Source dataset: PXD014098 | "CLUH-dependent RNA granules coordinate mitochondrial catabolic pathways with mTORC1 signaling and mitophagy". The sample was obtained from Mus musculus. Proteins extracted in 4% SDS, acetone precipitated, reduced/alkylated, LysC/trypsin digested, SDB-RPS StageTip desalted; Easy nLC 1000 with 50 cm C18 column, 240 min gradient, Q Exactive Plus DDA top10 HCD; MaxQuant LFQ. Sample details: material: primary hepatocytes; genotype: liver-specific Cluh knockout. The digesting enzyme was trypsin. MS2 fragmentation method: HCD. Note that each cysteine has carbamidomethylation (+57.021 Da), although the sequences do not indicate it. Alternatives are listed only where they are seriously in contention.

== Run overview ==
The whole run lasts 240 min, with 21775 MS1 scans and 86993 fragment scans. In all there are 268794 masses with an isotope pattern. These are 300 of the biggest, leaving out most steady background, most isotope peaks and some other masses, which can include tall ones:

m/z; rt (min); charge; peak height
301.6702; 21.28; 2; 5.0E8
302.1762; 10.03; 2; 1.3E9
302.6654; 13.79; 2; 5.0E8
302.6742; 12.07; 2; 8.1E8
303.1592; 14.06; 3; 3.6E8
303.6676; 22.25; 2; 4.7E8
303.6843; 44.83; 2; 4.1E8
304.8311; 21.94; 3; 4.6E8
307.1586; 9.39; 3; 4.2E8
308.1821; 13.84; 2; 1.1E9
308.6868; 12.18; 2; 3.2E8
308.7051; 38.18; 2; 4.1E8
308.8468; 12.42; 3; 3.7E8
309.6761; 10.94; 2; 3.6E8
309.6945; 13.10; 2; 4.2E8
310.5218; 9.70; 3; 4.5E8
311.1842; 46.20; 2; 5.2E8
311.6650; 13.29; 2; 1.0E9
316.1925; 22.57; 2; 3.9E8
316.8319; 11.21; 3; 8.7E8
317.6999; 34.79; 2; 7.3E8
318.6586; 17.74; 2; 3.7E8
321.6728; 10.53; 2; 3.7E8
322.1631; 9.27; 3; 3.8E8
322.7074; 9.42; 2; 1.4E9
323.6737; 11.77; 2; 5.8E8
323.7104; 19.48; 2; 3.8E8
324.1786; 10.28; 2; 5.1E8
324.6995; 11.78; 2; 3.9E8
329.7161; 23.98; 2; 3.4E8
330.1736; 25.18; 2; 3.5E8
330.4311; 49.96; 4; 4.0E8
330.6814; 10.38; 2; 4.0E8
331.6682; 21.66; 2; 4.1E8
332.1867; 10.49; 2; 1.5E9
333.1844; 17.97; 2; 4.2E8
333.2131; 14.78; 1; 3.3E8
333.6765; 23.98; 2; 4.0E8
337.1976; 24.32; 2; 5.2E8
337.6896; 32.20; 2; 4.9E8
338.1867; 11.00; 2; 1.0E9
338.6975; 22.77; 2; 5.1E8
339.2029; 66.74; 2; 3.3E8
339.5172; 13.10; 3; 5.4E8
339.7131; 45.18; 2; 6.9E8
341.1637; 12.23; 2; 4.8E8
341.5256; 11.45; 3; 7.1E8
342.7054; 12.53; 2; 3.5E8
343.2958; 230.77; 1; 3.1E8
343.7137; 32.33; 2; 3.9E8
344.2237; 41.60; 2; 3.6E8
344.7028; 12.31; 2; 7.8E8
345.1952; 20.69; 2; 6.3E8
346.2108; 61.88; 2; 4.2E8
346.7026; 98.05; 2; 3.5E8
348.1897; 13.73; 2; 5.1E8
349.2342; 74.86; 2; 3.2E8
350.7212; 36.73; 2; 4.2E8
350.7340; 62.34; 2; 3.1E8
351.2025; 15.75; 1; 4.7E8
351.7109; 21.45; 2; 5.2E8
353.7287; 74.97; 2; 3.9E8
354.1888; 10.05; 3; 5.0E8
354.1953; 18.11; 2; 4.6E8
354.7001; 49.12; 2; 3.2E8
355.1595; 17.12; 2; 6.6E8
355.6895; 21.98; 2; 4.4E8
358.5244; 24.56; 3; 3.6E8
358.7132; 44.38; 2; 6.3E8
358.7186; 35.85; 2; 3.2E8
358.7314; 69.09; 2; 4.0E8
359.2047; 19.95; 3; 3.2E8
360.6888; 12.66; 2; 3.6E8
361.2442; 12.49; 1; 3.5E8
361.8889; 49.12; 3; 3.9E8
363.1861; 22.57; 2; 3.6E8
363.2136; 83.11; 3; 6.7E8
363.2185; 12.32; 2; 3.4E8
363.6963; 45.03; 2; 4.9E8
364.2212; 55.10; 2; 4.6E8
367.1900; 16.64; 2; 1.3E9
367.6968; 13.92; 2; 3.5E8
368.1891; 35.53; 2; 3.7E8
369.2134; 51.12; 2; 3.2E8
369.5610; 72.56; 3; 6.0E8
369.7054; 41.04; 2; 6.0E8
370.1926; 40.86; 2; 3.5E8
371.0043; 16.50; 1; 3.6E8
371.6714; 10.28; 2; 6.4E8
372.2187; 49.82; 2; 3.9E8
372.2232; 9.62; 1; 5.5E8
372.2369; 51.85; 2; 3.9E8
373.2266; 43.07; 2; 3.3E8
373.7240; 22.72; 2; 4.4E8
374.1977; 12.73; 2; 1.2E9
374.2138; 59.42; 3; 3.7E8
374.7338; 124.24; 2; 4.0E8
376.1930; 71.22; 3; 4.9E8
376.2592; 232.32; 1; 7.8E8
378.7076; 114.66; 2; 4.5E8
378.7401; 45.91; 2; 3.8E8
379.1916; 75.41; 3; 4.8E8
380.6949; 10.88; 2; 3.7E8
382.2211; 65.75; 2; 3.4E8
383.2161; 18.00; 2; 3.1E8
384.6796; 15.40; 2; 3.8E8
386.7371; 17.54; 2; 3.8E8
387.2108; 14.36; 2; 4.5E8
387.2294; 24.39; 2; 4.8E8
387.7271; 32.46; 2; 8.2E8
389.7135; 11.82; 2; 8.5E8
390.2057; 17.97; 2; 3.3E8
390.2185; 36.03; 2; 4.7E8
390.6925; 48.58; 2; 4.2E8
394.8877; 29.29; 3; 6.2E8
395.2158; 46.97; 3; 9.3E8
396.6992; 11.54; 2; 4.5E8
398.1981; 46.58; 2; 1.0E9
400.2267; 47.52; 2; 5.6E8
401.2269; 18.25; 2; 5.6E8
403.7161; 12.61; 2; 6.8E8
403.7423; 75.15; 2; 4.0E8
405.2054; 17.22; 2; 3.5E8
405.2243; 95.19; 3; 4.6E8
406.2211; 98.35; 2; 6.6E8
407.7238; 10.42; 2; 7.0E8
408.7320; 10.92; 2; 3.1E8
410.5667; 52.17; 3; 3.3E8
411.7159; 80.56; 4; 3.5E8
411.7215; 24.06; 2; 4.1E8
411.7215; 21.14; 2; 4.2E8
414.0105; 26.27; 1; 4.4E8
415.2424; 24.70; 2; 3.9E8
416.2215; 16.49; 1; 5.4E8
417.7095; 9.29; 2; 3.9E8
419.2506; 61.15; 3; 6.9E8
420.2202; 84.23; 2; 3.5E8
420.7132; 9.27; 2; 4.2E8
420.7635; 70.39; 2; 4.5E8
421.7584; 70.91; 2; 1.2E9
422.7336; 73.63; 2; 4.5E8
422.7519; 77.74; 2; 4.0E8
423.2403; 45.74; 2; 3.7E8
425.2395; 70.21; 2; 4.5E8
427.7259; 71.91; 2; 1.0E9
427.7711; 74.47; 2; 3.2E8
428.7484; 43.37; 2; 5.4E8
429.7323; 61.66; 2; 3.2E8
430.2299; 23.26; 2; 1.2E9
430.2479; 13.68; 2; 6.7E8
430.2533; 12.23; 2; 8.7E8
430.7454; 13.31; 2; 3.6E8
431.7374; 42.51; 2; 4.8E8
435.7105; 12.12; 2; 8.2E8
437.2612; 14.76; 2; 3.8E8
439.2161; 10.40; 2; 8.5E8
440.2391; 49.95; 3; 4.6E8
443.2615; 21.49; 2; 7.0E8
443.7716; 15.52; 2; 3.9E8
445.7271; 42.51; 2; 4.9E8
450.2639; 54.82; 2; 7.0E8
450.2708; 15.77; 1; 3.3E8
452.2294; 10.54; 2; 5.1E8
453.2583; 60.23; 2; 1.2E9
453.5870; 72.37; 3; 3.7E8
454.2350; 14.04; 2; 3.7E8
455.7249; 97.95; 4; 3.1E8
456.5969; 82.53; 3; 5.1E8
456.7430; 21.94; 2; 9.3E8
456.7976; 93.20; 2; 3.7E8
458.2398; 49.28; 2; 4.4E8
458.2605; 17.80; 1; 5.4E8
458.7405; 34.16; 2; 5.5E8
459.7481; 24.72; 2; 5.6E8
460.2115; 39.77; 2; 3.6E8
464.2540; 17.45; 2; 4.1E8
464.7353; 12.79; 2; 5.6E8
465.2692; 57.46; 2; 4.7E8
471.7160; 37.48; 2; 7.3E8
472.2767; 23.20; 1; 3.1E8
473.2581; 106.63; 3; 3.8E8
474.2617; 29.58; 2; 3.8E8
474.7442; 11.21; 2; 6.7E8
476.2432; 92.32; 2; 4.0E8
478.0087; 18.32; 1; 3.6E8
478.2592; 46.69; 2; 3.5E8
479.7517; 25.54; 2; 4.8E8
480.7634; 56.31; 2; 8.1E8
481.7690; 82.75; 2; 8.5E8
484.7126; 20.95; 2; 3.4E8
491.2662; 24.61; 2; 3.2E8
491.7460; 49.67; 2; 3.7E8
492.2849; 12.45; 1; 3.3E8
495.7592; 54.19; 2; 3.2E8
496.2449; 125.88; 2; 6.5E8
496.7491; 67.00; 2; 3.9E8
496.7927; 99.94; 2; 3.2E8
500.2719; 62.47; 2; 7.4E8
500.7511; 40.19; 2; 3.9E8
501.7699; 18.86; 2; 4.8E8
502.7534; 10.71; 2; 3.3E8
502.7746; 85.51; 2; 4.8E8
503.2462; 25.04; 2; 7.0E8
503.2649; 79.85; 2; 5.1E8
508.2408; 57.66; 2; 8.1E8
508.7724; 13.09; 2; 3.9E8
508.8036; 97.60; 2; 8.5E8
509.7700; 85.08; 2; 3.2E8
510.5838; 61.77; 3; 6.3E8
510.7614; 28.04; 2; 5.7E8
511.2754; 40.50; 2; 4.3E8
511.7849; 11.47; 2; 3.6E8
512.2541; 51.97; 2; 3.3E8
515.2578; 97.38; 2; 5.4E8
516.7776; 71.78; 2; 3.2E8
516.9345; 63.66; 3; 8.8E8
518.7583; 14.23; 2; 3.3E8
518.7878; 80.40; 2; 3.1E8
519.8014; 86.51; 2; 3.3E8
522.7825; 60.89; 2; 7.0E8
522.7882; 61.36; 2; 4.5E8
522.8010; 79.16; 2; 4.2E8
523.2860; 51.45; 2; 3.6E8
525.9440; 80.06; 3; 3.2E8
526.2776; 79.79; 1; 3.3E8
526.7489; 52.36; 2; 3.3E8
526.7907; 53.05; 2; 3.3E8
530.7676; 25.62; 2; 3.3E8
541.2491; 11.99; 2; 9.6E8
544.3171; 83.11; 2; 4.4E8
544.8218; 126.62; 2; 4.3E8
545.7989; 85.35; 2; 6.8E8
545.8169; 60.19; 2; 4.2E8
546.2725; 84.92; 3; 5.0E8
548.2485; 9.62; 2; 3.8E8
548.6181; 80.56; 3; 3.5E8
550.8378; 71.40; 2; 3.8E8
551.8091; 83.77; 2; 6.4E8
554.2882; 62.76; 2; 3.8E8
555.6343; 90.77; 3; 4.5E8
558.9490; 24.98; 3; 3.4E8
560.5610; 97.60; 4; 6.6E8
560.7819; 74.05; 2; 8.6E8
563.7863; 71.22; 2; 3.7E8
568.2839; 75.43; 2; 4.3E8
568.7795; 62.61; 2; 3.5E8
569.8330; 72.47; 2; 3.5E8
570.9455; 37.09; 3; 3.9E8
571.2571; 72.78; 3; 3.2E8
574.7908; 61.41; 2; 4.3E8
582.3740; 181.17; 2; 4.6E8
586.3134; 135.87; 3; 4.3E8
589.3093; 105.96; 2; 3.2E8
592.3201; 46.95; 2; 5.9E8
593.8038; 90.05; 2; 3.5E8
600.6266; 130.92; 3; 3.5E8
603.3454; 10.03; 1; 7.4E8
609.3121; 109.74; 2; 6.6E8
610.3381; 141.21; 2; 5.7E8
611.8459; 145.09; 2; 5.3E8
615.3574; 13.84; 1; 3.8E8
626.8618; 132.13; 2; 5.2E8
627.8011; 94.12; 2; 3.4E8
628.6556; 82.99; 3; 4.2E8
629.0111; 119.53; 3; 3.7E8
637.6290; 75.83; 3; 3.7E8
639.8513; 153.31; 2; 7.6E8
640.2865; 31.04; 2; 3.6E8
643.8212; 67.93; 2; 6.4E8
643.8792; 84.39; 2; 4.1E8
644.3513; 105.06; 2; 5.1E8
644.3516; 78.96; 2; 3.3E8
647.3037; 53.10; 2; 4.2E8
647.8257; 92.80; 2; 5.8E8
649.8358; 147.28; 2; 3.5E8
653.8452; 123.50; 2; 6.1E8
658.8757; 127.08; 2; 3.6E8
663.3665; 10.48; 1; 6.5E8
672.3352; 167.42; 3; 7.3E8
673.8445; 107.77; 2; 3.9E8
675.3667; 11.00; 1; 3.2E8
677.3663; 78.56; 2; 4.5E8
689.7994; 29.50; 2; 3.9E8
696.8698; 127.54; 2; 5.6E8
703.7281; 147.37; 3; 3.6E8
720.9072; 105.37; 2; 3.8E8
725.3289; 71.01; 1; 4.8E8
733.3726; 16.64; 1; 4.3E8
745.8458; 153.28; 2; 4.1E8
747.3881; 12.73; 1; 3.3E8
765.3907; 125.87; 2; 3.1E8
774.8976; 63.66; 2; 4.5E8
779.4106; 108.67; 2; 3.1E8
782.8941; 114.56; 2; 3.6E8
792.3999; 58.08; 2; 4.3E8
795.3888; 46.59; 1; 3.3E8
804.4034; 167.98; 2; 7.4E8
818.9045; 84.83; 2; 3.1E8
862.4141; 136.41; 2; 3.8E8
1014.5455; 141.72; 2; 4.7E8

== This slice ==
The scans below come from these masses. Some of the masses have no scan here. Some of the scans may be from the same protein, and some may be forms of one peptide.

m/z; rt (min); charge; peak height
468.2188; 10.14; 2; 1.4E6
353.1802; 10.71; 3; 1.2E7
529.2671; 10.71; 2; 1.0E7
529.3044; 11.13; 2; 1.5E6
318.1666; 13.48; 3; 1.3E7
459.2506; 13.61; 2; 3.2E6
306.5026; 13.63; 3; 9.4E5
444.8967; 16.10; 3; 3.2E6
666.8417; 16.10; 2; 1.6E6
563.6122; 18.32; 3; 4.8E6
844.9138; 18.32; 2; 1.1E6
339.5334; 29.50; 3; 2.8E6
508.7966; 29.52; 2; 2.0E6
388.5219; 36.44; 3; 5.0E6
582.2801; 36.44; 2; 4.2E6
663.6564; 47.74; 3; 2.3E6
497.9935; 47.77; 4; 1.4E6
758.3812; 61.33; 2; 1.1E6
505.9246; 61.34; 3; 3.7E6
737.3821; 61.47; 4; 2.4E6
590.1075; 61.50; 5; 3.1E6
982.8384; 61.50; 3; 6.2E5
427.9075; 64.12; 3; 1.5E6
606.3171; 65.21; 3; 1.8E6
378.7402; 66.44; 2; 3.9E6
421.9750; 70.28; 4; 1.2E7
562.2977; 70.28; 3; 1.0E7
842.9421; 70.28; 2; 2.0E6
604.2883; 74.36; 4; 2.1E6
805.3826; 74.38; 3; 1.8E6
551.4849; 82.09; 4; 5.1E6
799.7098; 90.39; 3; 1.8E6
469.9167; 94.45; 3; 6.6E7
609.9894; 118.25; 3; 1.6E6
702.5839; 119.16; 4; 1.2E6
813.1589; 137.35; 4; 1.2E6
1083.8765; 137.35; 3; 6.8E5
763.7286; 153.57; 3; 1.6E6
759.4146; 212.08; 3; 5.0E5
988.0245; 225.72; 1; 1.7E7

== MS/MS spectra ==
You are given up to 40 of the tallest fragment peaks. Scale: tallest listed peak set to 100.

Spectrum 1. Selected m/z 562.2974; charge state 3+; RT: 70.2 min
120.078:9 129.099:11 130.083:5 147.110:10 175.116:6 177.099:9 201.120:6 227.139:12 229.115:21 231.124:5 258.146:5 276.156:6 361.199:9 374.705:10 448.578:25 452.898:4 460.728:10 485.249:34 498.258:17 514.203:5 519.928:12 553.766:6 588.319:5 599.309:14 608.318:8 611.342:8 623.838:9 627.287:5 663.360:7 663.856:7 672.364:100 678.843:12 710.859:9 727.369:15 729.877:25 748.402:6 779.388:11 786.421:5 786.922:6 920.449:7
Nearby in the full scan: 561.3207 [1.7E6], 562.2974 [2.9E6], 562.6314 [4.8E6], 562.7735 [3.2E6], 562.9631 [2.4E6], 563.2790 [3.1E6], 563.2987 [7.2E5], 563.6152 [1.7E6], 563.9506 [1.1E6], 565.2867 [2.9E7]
Suggested sequence: (+42.01)-ALDPAEQHLRHVEK [90%]
Protein: COX assembly mitochondrial protein homolog (Cmc1, Q9CPZ8)
Ions assigned: y2 276.156, y9++ 588.319, y10++ 623.838, y11++ 672.364, y11+++ 448.578, y12++ 729.877, y13++ 786.421, b2 227.139, y2-H2O 258.146, y11-H2O++ 663.360, y11-NH3++ 663.856, y13++ 13C 786.922

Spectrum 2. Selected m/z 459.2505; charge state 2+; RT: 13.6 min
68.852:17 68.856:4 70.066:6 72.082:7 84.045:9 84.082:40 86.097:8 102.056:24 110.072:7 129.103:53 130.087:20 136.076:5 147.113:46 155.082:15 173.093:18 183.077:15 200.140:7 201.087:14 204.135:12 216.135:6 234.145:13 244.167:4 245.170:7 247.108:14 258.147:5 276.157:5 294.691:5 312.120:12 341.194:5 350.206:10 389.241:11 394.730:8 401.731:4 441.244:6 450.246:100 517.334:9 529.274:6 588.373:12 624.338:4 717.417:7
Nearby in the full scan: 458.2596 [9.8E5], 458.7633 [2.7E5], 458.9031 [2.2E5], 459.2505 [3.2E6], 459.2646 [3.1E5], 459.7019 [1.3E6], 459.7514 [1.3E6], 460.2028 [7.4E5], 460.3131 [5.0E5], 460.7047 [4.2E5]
Suggested sequence: EAEAKLEK [99%]
Protein: Bifunctional glutamate/proline--tRNA ligase (Eprs1, Q8CGC7)
Ions assigned: y1 147.113, y2 276.157, y3 389.241, y4 517.334, y5 588.373, y5++ 294.691, y6 717.417, y7++ 394.730, b2 201.087, y1-H2O 129.103, y1-NH3 130.087, y2-H2O 258.147, y6-H2O++ 350.206, b2-H2O 183.077, b3-H2O 312.120, b6-H2O 624.338, a1 102.056, a2 173.093, parent-H2O++ 450.246, internal-AK 200.140, Imm-E-H2O 84.045, Imm-K-NH3 84.082, Imm-L/I 86.097

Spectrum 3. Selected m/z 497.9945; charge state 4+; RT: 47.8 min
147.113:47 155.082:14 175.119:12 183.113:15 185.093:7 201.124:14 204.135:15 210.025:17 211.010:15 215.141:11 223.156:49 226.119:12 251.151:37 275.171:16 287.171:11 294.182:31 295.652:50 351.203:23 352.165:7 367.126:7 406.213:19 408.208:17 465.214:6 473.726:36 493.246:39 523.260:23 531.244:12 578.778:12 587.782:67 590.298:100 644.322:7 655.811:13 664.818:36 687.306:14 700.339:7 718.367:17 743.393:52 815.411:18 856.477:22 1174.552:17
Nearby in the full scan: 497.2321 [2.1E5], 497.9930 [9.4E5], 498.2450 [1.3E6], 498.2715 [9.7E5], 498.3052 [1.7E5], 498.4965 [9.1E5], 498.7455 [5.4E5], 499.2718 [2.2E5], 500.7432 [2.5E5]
Suggested sequence: KMTARDQDVEPGAPSMGAK [99%]
Protein: Bifunctional glutamate/proline--tRNA ligase (Eprs1, Q8CGC7)
Ions assigned: y1 147.113, y3 275.171, y4 406.213, y5 493.246, y6 590.298, y6++ 295.652, y9 815.411, y9++ 408.208, b8++ 473.726, b9++ 523.260, b10 1174.552, b10++ 587.782, b12++ 664.818, b13++ 700.339, y2-NH3 201.124, b8-NH3++ 465.214, b10-H2O++ 578.778, b12-H2O++ 655.811, internal-PG 155.082, internal-PS 185.093, internal-PGA 226.119

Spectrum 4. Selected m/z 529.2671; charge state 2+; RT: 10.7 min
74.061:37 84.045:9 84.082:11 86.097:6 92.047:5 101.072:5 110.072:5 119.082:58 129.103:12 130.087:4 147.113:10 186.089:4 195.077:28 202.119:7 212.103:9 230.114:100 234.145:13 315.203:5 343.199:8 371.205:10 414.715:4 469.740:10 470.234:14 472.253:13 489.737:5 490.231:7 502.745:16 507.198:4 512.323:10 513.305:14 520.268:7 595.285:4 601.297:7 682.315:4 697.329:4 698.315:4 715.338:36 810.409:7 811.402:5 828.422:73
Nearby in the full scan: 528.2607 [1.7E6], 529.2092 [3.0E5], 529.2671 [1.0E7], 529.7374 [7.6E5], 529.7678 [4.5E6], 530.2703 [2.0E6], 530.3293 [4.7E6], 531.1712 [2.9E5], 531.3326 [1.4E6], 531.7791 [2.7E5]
Suggested sequence: TQLNETHSK [99%]
Protein: Kinectin (Ktn1, Q61595)
Ions assigned: y1 147.113, y2 234.145, y3 371.205, y4 472.253, y5 601.297, y6 715.338, y7 828.422, y7++ 414.715, b2 230.114, b3 343.199, y1-H2O 129.103, y1-NH3 130.087, y6-H2O 697.329, y6-NH3 698.315, y7-H2O 810.409, y7-NH3 811.402, y8-H2O++ 469.740, y8-NH3++ 470.234, b2-H2O 212.103, a1 74.061, a2 202.119, a3 315.203, parent-H2O++ 520.268, Imm-E-H2O 84.045, Imm-K-NH3 84.082, Imm-L/I 86.097, Imm-Q 101.072, Imm-H 110.072

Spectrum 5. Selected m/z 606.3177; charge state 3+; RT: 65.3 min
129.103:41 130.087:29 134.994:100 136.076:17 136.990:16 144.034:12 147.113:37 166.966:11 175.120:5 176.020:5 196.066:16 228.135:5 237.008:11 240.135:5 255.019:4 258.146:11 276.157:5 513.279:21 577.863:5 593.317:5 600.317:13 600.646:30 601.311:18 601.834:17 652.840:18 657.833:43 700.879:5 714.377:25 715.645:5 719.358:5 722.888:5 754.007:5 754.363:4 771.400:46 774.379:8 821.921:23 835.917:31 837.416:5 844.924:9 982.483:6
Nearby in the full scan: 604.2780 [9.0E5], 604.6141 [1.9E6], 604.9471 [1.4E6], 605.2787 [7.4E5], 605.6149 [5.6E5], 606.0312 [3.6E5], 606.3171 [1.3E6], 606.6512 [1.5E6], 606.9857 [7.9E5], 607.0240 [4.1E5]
Suggested sequence: LRQDCGRLVSELNEK [99%]
Protein: Kinectin (Ktn1, Q61595)
Ions assigned: y1 147.113, y2 276.157, y6 719.358, y11++ 652.840, y13++ 774.379, b4 513.279, b10++ 593.317, b11++ 657.833, b12++ 714.377, b13++ 771.400, b14++ 835.917, y1-H2O 129.103, y1-NH3 130.087, y2-H2O 258.146, b8-NH3 982.483, parent-H2O+++ 600.317, parent-NH3+++ 600.646, internal-LN 228.135

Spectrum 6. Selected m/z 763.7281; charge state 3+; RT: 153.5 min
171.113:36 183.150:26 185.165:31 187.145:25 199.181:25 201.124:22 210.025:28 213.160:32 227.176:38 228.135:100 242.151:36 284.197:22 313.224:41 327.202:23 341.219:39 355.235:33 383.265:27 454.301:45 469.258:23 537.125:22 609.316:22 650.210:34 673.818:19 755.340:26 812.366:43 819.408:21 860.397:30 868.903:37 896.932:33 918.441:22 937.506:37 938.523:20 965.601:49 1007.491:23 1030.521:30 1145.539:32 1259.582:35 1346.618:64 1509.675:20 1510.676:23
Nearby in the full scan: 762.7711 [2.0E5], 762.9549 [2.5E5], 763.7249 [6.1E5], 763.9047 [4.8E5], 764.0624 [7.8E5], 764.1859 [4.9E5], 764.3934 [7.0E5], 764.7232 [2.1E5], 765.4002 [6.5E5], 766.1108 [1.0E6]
Suggested sequence: none found

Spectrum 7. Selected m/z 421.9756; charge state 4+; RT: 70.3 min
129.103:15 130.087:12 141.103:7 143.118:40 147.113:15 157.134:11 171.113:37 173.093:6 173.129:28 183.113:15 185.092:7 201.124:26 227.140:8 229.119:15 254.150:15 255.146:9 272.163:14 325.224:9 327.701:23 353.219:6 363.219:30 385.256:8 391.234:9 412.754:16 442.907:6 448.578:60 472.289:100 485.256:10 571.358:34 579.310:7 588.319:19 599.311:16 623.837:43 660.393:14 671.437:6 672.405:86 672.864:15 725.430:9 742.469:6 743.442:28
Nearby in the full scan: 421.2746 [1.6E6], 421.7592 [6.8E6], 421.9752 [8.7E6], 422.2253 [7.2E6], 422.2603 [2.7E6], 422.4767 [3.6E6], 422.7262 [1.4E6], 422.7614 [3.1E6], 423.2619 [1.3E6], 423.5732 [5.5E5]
The same neutral mass as scan 1, in a different charge state and at about the same time. Recurring here: scan 1's b2, y9++, y10++ and y11+++.
Suggested sequence: (+42.01)-ALDPAEQHLRHVEK [90%]
Protein: COX assembly mitochondrial protein homolog (Cmc1, Q9CPZ8)
Ions assigned: y1 147.113, y6++ 391.234, y9++ 588.319, y10++ 623.837, y11+++ 448.578, b2 227.140, y1-H2O 129.103, y1-NH3 130.087, y9-H2O++ 579.310
Further peaks fit a co-eluting peptide: VATVSLPR (2+), giving b2 171.113, b3 272.163, y3 385.256, y4 472.289, y5 571.358, y6 672.405, y7 743.442

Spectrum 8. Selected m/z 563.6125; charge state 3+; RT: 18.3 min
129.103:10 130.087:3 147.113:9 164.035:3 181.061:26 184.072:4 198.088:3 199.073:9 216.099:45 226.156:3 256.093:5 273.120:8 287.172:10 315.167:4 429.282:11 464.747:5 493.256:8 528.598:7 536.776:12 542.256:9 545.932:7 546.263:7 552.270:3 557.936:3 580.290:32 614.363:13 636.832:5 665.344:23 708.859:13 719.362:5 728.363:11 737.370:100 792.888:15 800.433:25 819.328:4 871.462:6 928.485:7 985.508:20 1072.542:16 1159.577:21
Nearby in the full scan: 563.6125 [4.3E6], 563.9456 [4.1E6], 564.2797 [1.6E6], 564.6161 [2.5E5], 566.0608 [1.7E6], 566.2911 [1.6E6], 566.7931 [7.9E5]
Suggested sequence: SQGSGLSSGGAGEGQGPKK [99%]
Protein: Bifunctional glutamate/proline--tRNA ligase (Eprs1, Q8CGC7)
Ions assigned: y1 147.113, y4 429.282, y6 614.363, y8 800.433, y9 871.462, y10 928.485, y10++ 464.747, y11 985.508, y11++ 493.256, y12 1072.542, y12++ 536.776, y13 1159.577, y13++ 580.290, y14++ 636.832, y15++ 665.344, y16++ 708.859, y17++ 737.370, b2 216.099, b3 273.120, y1-H2O 129.103, y1-NH3 130.087, y17-H2O++ 728.363, y18-NH3++ 792.888, b2-H2O 198.088, b2-NH3 199.073, b3-NH3 256.093, parent-NH3+++ 557.936, internal-PK 226.156, internal-GSGL 315.167

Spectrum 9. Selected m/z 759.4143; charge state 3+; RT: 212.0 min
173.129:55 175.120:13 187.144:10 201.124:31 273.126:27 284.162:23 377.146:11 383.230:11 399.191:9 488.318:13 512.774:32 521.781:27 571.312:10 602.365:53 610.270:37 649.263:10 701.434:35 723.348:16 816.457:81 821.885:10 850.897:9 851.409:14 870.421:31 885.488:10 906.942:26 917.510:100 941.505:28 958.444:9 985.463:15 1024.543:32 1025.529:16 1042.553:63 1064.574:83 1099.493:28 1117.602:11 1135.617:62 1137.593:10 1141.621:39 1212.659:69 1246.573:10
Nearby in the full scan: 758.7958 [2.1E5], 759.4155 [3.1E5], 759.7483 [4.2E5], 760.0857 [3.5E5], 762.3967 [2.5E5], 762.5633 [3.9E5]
Suggested sequence: ENLLRVSETVAFTDVNSILR [99%]
Protein: Bifunctional glutamate/proline--tRNA ligase (Eprs1, Q8CGC7)
Ions assigned: y1 175.120, y4 488.318, y5 602.365, y6 701.434, y7 816.457, y8 917.510, y9 1064.574, y10 1135.617, b8 941.505, b9 1042.553, b9++ 521.781, b10 1141.621, b10++ 571.312, b11 1212.659, y10-H2O 1117.602, b9-H2O 1024.543, b9-NH3 1025.529, b9-H2O++ 512.774, internal-TV-CO 173.129, internal-TV 201.124

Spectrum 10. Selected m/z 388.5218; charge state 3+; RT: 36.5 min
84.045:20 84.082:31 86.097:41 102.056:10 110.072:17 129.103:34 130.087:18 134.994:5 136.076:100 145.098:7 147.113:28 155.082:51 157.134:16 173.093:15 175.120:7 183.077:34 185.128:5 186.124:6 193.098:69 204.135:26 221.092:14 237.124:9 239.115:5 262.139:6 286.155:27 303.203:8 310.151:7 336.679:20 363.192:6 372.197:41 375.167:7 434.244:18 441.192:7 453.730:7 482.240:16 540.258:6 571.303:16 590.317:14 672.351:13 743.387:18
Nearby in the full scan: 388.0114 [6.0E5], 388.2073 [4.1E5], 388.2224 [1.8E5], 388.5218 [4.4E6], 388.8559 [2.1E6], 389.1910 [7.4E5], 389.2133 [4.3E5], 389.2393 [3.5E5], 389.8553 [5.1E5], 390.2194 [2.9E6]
Suggested sequence: EAGYATHMVGK [99%]
Protein: Arylsulfatase B (Arsb, P50429)
Ions assigned: y1 147.113, y2 204.135, y3 303.203, y4 434.244, y5 571.303, y5++ 286.155, y6 672.351, y6++ 336.679, y7 743.387, y7++ 372.197, y8++ 453.730, y9++ 482.240, y1-H2O 129.103, y1-NH3 130.087, y2-H2O 186.124, y7-H2O++ 363.192, b2-H2O 183.077, a1 102.056, a2 173.093, internal-GY-CO 193.098, internal-GY 221.092, internal-TH 239.115, internal-ATH 310.151, internal-ATHM 441.192, Imm-E-H2O 84.045, Imm-K-NH3 84.082, Imm-H 110.072, Imm-Y 136.076

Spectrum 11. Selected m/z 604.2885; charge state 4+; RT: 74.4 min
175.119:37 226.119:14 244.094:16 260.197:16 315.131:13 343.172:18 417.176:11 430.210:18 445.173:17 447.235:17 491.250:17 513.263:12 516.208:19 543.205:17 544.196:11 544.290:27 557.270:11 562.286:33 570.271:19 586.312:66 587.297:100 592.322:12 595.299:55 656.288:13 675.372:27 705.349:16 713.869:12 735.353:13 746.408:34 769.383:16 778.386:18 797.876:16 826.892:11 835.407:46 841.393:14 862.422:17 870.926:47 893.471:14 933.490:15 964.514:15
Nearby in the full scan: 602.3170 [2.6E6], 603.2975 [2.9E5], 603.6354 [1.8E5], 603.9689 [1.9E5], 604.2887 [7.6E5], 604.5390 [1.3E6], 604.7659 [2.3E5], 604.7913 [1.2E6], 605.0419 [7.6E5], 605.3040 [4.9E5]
Suggested sequence: QTEDSLANEQDHLASKEEELK [90%]
Protein: Kinectin (Ktn1, Q61595)
Ions assigned: y2 260.197, y8 933.490, y10++ 592.322, y12++ 713.869, y13++ 778.386, y14++ 835.407, y14+++ 557.270, y15++ 870.926, y12-NH3++ 705.349, y13-H2O++ 769.383, y14-NH3++ 826.892, b5-H2O 543.205, b6-H2O 656.288, internal-ANE 315.131

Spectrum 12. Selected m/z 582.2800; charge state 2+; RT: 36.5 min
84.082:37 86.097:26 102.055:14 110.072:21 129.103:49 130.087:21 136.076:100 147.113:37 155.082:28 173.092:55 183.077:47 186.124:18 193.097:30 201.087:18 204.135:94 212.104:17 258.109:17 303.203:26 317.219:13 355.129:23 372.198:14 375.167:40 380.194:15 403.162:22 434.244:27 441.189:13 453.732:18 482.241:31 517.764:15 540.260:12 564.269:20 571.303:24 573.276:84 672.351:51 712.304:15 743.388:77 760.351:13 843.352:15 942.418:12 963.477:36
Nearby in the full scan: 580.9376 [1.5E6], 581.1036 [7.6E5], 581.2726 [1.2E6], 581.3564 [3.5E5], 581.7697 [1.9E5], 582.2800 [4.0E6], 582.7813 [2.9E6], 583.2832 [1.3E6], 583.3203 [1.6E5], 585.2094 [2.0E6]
Same neutral mass as scan 10, in a different charge state and at about the same time. Recurring here: scan 10's y3, y4, y5, y6, y7, y7++, y8++ and y9++.
Suggested sequence: EAGYATHMVGK [99%]
Protein: Arylsulfatase B (Arsb, P50429)
Ions assigned: y1 147.113, y2 204.135, y3 303.203, y4 434.244, y5 571.303, y6 672.351, y7 743.388, y7++ 372.198, y8++ 453.732, y9 963.477, y9++ 482.241, y10++ 517.764, b2 201.087, b3 258.109, y1-H2O 129.103, y1-NH3 130.087, y2-H2O 186.124, b2-H2O 183.077, b4-H2O 403.162, b7-H2O 712.304, b8-H2O 843.352, b9-H2O 942.418, a1 102.055, a2 173.092, parent-H2O++ 573.276, internal-ATHM 441.189, Imm-K-NH3 84.082, Imm-H 110.072, Imm-Y 136.076

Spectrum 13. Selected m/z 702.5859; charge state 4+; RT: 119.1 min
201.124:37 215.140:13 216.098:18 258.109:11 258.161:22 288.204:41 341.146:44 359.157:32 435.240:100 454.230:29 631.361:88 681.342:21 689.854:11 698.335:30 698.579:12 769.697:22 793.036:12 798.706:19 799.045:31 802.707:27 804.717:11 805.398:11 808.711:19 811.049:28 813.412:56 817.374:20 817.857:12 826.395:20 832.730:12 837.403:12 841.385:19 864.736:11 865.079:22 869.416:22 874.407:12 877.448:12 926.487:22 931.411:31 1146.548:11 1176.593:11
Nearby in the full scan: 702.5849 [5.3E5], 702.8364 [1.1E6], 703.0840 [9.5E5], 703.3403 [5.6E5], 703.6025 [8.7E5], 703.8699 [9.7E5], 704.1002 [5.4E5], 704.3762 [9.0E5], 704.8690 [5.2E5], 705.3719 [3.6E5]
Suggested sequence: unassigned

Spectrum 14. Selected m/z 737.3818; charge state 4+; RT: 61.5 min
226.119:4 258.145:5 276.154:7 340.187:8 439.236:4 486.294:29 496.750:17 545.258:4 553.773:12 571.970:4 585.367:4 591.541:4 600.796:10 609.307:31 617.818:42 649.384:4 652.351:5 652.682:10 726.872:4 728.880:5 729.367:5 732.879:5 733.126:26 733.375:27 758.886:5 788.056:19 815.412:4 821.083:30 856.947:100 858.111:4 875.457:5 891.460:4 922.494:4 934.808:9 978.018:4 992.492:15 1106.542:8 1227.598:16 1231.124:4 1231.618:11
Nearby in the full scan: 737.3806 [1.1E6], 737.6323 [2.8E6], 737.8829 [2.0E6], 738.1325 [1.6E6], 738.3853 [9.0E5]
Suggested sequence: HIRLENNDNKPVTNSRDTQEVPLEK [90%]
Protein: YTH domain-containing family protein 3 (Ythdf3, Q8BYK6) (or a close relative)
Ions assigned: y2 276.154, y4 486.294, y5 585.367, y13++ 758.886, y15++ 856.947, y17++ 978.018, y17+++ 652.351, b5 649.384, b7++ 439.236, b8 992.492, b8++ 496.750, b9 1106.542, b9++ 553.773, b10++ 617.818, b20+++ 788.056, b21++ 1231.124, b21+++ 821.083, y2-H2O 258.145, b9-NH3++ 545.258, b10-NH3++ 609.307, parent-H2O++++ 732.879, parent-NH3++++ 733.126, internal-PLE 340.187, y17+++ 13C 652.682, parent-NH3++++ 13C 733.375, b21++ 13C 1231.618

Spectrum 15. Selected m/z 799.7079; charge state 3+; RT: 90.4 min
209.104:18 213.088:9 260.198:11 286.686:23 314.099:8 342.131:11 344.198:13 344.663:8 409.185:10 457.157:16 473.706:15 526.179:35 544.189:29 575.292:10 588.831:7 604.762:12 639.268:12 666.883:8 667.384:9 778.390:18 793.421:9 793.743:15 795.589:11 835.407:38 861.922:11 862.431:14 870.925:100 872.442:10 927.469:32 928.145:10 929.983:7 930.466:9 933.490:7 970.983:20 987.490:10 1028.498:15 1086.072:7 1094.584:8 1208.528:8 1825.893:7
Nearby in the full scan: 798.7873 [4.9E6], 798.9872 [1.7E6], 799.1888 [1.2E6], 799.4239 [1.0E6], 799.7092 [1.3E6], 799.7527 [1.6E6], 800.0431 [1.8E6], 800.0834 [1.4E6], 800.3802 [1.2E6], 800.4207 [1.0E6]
Against scan 11, the neutral mass is about 17.02 Da lighter. The peaks in common include scan 11's y2, y8, y13++, y14++ and y15++.
Suggested sequence: (-17.03)-QTEDSLANEQDHLASKEEELK [90%]
Protein: Kinectin (Ktn1, Q61595)
Ions assigned: y2 260.198, y8 933.490, y13++ 778.390, y14++ 835.407, y15++ 870.925, y16++ 927.469, y17++ 970.983, y18++ 1028.498, b2 213.088, b3 342.131, b4 457.157, b5 544.189, y15-H2O++ 861.922, b5-H2O 526.179, b6-H2O 639.268, y15-H2O++ 13C 862.431

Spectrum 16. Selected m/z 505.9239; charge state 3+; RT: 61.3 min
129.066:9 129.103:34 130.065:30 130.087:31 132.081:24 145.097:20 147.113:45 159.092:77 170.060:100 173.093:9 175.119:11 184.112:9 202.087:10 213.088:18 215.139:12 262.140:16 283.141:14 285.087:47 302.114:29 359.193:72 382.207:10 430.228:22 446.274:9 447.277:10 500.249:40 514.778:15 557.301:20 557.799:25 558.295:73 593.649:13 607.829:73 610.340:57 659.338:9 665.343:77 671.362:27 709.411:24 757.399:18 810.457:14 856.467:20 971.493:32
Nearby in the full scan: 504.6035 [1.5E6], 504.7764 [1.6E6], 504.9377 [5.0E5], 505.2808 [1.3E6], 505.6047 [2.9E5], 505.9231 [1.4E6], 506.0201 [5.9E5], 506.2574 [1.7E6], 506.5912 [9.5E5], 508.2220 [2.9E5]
Suggested sequence: WDVSGNRATVAPDK [99%]
Protein: Bifunctional glutamate/proline--tRNA ligase (Eprs1, Q8CGC7)
Ions assigned: y1 147.113, y2 262.140, y3 359.193, y4 430.228, y10++ 514.778, y11++ 558.295, y12++ 607.829, y13++ 665.343, b2 302.114, y1-H2O 129.103, y1-NH3 130.087, parent-NH3+++ 500.249, internal-AT-CO 145.097, internal-AT 173.093, internal-PD 213.088, Imm-W 159.092

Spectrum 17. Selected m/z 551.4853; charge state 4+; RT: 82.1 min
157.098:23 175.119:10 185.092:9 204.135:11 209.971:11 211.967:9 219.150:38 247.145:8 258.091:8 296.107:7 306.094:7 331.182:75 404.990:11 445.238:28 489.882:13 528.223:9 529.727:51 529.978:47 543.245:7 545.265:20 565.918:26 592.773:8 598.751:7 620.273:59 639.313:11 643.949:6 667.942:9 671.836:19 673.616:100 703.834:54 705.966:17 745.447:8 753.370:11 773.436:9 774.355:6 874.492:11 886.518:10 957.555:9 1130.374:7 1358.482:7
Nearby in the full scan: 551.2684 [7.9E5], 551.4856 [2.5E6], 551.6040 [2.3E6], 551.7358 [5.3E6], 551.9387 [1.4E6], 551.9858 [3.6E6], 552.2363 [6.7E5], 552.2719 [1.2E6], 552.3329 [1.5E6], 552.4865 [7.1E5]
Suggested sequence: unassigned

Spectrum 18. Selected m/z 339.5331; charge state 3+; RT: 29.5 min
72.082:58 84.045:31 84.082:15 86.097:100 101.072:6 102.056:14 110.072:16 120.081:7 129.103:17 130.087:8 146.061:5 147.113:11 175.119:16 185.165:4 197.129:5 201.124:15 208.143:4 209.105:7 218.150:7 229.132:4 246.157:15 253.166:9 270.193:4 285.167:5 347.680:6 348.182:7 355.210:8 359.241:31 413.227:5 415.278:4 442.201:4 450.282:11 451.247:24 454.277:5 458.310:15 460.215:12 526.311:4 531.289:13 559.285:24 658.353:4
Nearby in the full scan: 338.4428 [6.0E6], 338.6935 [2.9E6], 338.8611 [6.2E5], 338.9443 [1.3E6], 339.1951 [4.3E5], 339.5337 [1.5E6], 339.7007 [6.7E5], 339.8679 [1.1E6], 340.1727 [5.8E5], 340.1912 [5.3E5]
Suggested sequence: ERSSVVIAR [99%]
Protein: Kinectin (Ktn1, Q61595)
Ions assigned: y1 175.119, y2 246.157, y3 359.241, y4 458.310, b4 460.215, b5 559.285, b6 658.353, y2-NH3 229.132, b4-H2O 442.201, b8-NH3++ 413.227, a1 102.056, a5 531.289, Imm-V 72.082, Imm-E-H2O 84.045, Imm-L/I 86.097

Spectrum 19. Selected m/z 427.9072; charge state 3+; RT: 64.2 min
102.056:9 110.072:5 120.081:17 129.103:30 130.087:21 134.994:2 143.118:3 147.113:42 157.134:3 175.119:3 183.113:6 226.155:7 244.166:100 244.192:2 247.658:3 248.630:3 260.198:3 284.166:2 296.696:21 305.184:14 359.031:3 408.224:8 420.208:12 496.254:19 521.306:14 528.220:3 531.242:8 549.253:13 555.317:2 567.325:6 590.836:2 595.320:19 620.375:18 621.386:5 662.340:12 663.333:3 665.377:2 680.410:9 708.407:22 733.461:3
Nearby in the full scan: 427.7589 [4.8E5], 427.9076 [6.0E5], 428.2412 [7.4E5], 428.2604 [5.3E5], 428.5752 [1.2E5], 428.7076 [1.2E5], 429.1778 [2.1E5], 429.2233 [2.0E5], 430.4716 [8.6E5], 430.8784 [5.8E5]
Suggested sequence: not identified

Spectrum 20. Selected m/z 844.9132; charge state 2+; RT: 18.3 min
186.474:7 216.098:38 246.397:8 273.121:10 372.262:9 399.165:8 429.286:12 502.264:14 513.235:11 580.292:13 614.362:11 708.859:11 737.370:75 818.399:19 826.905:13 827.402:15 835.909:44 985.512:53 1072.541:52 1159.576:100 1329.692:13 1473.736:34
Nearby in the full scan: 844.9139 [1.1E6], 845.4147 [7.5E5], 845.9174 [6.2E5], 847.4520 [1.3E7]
Same neutral mass as scan 8, in a different charge state and at about the same time. Shared peaks include that scan's y4, y6, y11, y12, y13, y13++, y16++ and y17++.
Suggested sequence: SQGSGLSSGGAGEGQGPKK [99%]
Protein: Bifunctional glutamate/proline--tRNA ligase (Eprs1, Q8CGC7)
Ions assigned: y3 372.262, y4 429.286, y6 614.362, y11 985.512, y12 1072.541, y13 1159.576, y13++ 580.292, y15 1329.692, y16++ 708.859, y17 1473.736, y17++ 737.370, b2 216.098, b3 273.121, b5-H2O 399.165, b6-NH3 513.235, parent-H2O++ 835.909

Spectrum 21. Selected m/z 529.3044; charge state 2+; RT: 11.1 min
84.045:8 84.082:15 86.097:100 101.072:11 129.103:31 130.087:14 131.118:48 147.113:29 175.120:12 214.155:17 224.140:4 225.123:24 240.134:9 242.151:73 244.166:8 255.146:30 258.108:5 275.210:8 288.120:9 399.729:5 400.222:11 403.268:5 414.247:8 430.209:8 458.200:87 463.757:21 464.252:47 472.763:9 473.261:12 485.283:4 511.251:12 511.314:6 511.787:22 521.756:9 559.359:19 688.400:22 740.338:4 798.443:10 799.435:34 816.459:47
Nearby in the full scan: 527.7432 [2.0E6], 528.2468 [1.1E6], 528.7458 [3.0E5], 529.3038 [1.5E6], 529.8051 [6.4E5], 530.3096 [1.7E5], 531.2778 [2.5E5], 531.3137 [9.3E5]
Suggested sequence: LQQEGVQKK [99%]
Protein: Kinectin (Ktn1, Q61595)
Ions assigned: y1 147.113, y2 275.210, y3 403.268, y5 559.359, y6 688.400, y7 816.459, y8++ 472.763, b2 242.151, y1-H2O 129.103, y1-NH3 130.087, y7-H2O 798.443, y7-NH3 799.435, y7-H2O++ 399.729, y7-NH3++ 400.222, y8-H2O++ 463.757, y8-NH3++ 464.252, b2-H2O 224.140, b2-NH3 225.123, a2 214.155, internal-QE 258.108, Imm-E-H2O 84.045, Imm-K-NH3 84.082, Imm-L/I 86.097, Imm-Q 101.072

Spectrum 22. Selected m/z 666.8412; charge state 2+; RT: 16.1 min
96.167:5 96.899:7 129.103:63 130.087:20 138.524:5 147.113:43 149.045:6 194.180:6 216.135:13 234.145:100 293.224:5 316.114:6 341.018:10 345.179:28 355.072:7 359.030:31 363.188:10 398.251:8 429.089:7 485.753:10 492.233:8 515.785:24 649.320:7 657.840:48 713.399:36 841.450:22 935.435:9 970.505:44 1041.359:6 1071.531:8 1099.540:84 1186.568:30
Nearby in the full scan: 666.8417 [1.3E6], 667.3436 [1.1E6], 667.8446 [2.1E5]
Suggested sequence: LQRSVEQEESK [99%]
Protein: Kinectin (Ktn1, Q61595)
Ions assigned: y1 147.113, y2 234.145, y3 363.188, y4 492.233, y8 935.435, b3 398.251, b6 713.399, b7 841.450, b8 970.505, b8++ 485.753, b9 1099.540, b10 1186.568, y1-H2O 129.103, y1-NH3 130.087, y2-H2O 216.135, y3-H2O 345.179, parent-H2O++ 657.840

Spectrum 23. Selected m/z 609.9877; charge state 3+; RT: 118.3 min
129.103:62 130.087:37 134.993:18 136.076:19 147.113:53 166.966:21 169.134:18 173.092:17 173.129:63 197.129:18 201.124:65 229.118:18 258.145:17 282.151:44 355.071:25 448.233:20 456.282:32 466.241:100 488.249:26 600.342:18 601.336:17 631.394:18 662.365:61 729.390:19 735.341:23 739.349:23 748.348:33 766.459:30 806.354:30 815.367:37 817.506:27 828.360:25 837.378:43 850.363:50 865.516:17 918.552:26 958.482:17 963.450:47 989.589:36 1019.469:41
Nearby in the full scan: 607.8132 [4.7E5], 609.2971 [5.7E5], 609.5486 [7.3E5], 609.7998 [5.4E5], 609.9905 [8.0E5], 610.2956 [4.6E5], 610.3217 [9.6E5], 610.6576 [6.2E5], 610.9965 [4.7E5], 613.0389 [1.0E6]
Suggested sequence: KEVVPVNVLDAQEEMK [90%]
Protein: Bifunctional glutamate/proline--tRNA ligase (Eprs1, Q8CGC7)
Ions assigned: y1 147.113, y6 735.341, y7 850.363, y8 963.450, b2 258.145, b4 456.282, b8 865.516, y1-H2O 129.103, y1-NH3 130.087

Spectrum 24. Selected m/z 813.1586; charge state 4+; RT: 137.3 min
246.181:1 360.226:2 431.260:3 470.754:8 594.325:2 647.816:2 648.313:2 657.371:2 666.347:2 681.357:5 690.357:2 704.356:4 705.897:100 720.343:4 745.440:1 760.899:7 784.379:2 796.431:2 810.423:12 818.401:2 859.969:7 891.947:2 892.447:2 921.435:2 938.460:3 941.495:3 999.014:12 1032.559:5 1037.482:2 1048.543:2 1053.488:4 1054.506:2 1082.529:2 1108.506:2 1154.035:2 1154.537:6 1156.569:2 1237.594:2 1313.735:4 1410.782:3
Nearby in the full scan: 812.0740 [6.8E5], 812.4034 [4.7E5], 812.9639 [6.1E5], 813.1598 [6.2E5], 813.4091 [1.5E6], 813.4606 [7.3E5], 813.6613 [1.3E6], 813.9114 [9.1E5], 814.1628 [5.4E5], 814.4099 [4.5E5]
Suggested sequence: TITSSYYRGAHGIIVVYDVTDQESYANVK [99%]
Protein: Ras-related protein Rab-1B (Rab1b, Q9D1G1)
Ions assigned: y2 246.181, y3 360.226, y4 431.260, y5 594.325, y6 681.357, y8 938.460, y9 1053.488, y10 1154.537, b11 1237.594, b12++ 647.816, b13++ 704.356, b14++ 760.899, b15++ 810.423, b16++ 859.969, b17++ 941.495, b18++ 999.014, b18+++ 666.347, b19++ 1048.543, b21++ 1156.569, y8-NH3 921.435, b10-H2O 1082.529, b12++ 13C 648.313

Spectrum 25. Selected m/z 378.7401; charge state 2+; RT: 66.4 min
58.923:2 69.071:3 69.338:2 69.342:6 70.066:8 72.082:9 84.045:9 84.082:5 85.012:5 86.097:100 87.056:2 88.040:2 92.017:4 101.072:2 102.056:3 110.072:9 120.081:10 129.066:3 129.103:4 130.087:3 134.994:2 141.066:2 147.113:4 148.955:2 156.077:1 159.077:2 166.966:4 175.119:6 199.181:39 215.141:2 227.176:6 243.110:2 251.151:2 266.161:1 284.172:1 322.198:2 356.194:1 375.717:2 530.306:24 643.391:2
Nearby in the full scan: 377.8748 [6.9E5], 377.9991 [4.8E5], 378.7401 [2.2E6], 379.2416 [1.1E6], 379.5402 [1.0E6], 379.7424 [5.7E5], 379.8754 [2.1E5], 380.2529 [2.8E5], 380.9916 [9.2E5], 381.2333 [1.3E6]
Suggested sequence: not identified

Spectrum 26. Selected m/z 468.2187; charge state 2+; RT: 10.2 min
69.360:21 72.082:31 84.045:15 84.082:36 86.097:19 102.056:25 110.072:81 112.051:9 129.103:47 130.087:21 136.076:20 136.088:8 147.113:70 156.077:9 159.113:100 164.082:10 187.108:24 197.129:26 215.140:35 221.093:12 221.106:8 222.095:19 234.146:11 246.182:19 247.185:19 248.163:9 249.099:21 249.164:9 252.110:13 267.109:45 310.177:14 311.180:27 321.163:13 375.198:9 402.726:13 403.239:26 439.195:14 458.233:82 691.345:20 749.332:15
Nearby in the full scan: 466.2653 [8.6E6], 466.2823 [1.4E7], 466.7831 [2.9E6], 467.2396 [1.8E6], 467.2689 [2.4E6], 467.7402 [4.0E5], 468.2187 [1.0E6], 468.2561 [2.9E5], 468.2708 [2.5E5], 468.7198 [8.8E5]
Suggested sequence: SVEQEESK [90%]
Protein: Kinectin (Ktn1, Q61595)
Ions assigned: y1 147.113, y2 234.146, y6 749.332, b2 187.108, y1-H2O 129.103, y1-NH3 130.087, a2 159.113, Imm-V 72.082, Imm-E-H2O 84.045, Imm-K-NH3 84.082, Imm-E 102.056

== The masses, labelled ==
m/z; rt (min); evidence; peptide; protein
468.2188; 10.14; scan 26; SVEQEESK; Ktn1
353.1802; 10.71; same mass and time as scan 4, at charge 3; TQLNETHSK; Ktn1
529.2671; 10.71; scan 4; TQLNETHSK; Ktn1
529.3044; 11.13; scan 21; LQQEGVQKK; Ktn1
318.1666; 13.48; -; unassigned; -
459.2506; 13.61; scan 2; EAEAKLEK; Eprs1
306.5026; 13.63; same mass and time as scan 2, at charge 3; EAEAKLEK; Eprs1
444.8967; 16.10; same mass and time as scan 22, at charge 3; LQRSVEQEESK; Ktn1
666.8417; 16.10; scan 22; LQRSVEQEESK; Ktn1
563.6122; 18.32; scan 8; SQGSGLSSGGAGEGQGPKK; Eprs1
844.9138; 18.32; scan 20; SQGSGLSSGGAGEGQGPKK; Eprs1
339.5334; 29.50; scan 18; ERSSVVIAR; Ktn1
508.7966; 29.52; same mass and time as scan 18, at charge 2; ERSSVVIAR; Ktn1
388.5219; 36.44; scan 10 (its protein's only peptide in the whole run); EAGYATHMVGK; Arsb (rests on one peptide)
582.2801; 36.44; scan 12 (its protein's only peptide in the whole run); EAGYATHMVGK; Arsb (rests on one peptide)
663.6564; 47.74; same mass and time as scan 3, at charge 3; KMTARDQDVEPGAPSMGAK; Eprs1
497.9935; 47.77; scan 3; KMTARDQDVEPGAPSMGAK; Eprs1
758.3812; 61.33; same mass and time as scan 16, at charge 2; WDVSGNRATVAPDK; Eprs1
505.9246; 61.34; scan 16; WDVSGNRATVAPDK; Eprs1
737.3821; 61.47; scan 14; HIRLENNDNKPVTNSRDTQEVPLEK; Ythdf3 (or a close relative)
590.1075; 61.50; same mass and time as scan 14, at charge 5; HIRLENNDNKPVTNSRDTQEVPLEK; Ythdf3 (or a close relative)
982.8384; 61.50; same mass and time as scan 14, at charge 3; HIRLENNDNKPVTNSRDTQEVPLEK; Ythdf3 (or a close relative)
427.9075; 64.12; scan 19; unassigned; -
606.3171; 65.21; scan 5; LRQDCGRLVSELNEK; Ktn1
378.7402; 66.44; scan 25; unassigned; -
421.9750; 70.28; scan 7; (+42.01)-ALDPAEQHLRHVEK; Cmc1
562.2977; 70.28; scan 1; (+42.01)-ALDPAEQHLRHVEK; Cmc1
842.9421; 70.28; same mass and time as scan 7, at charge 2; (+42.01)-ALDPAEQHLRHVEK; Cmc1
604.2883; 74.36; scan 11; QTEDSLANEQDHLASKEEELK; Ktn1
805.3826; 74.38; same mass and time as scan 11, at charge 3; QTEDSLANEQDHLASKEEELK; Ktn1
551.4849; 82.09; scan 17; unassigned; -
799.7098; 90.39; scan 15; (-17.03)-QTEDSLANEQDHLASKEEELK; Ktn1
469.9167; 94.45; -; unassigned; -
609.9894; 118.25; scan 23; KEVVPVNVLDAQEEMK; Eprs1
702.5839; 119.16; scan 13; unassigned; -
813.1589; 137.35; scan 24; TITSSYYRGAHGIIVVYDVTDQESYANVK; Rab1b
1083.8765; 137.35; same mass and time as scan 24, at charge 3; TITSSYYRGAHGIIVVYDVTDQESYANVK; Rab1b
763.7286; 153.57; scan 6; unassigned; -
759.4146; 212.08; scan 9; ENLLRVSETVAFTDVNSILR; Eprs1
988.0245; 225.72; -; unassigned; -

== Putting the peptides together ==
- Scans 2, 3, 8, 9, 16, 20 and 23: 6 peptides of Bifunctional glutamate/proline--tRNA ligase (Eprs1, Q8CGC7). These scans cover residues 37-56, 167-180, 513-528, 992-1010, 1396-1403 and 1459-1477 of its 1512 residues.
- Scans 4, 5, 11, 15, 18, 21, 22 and 26: 7 peptides of Kinectin (Ktn1, Q61595). These scans cover residues 370-378, 454-468, 472-480, 621-641, 1129-1139 and 1236-1244 of its 1327 residues.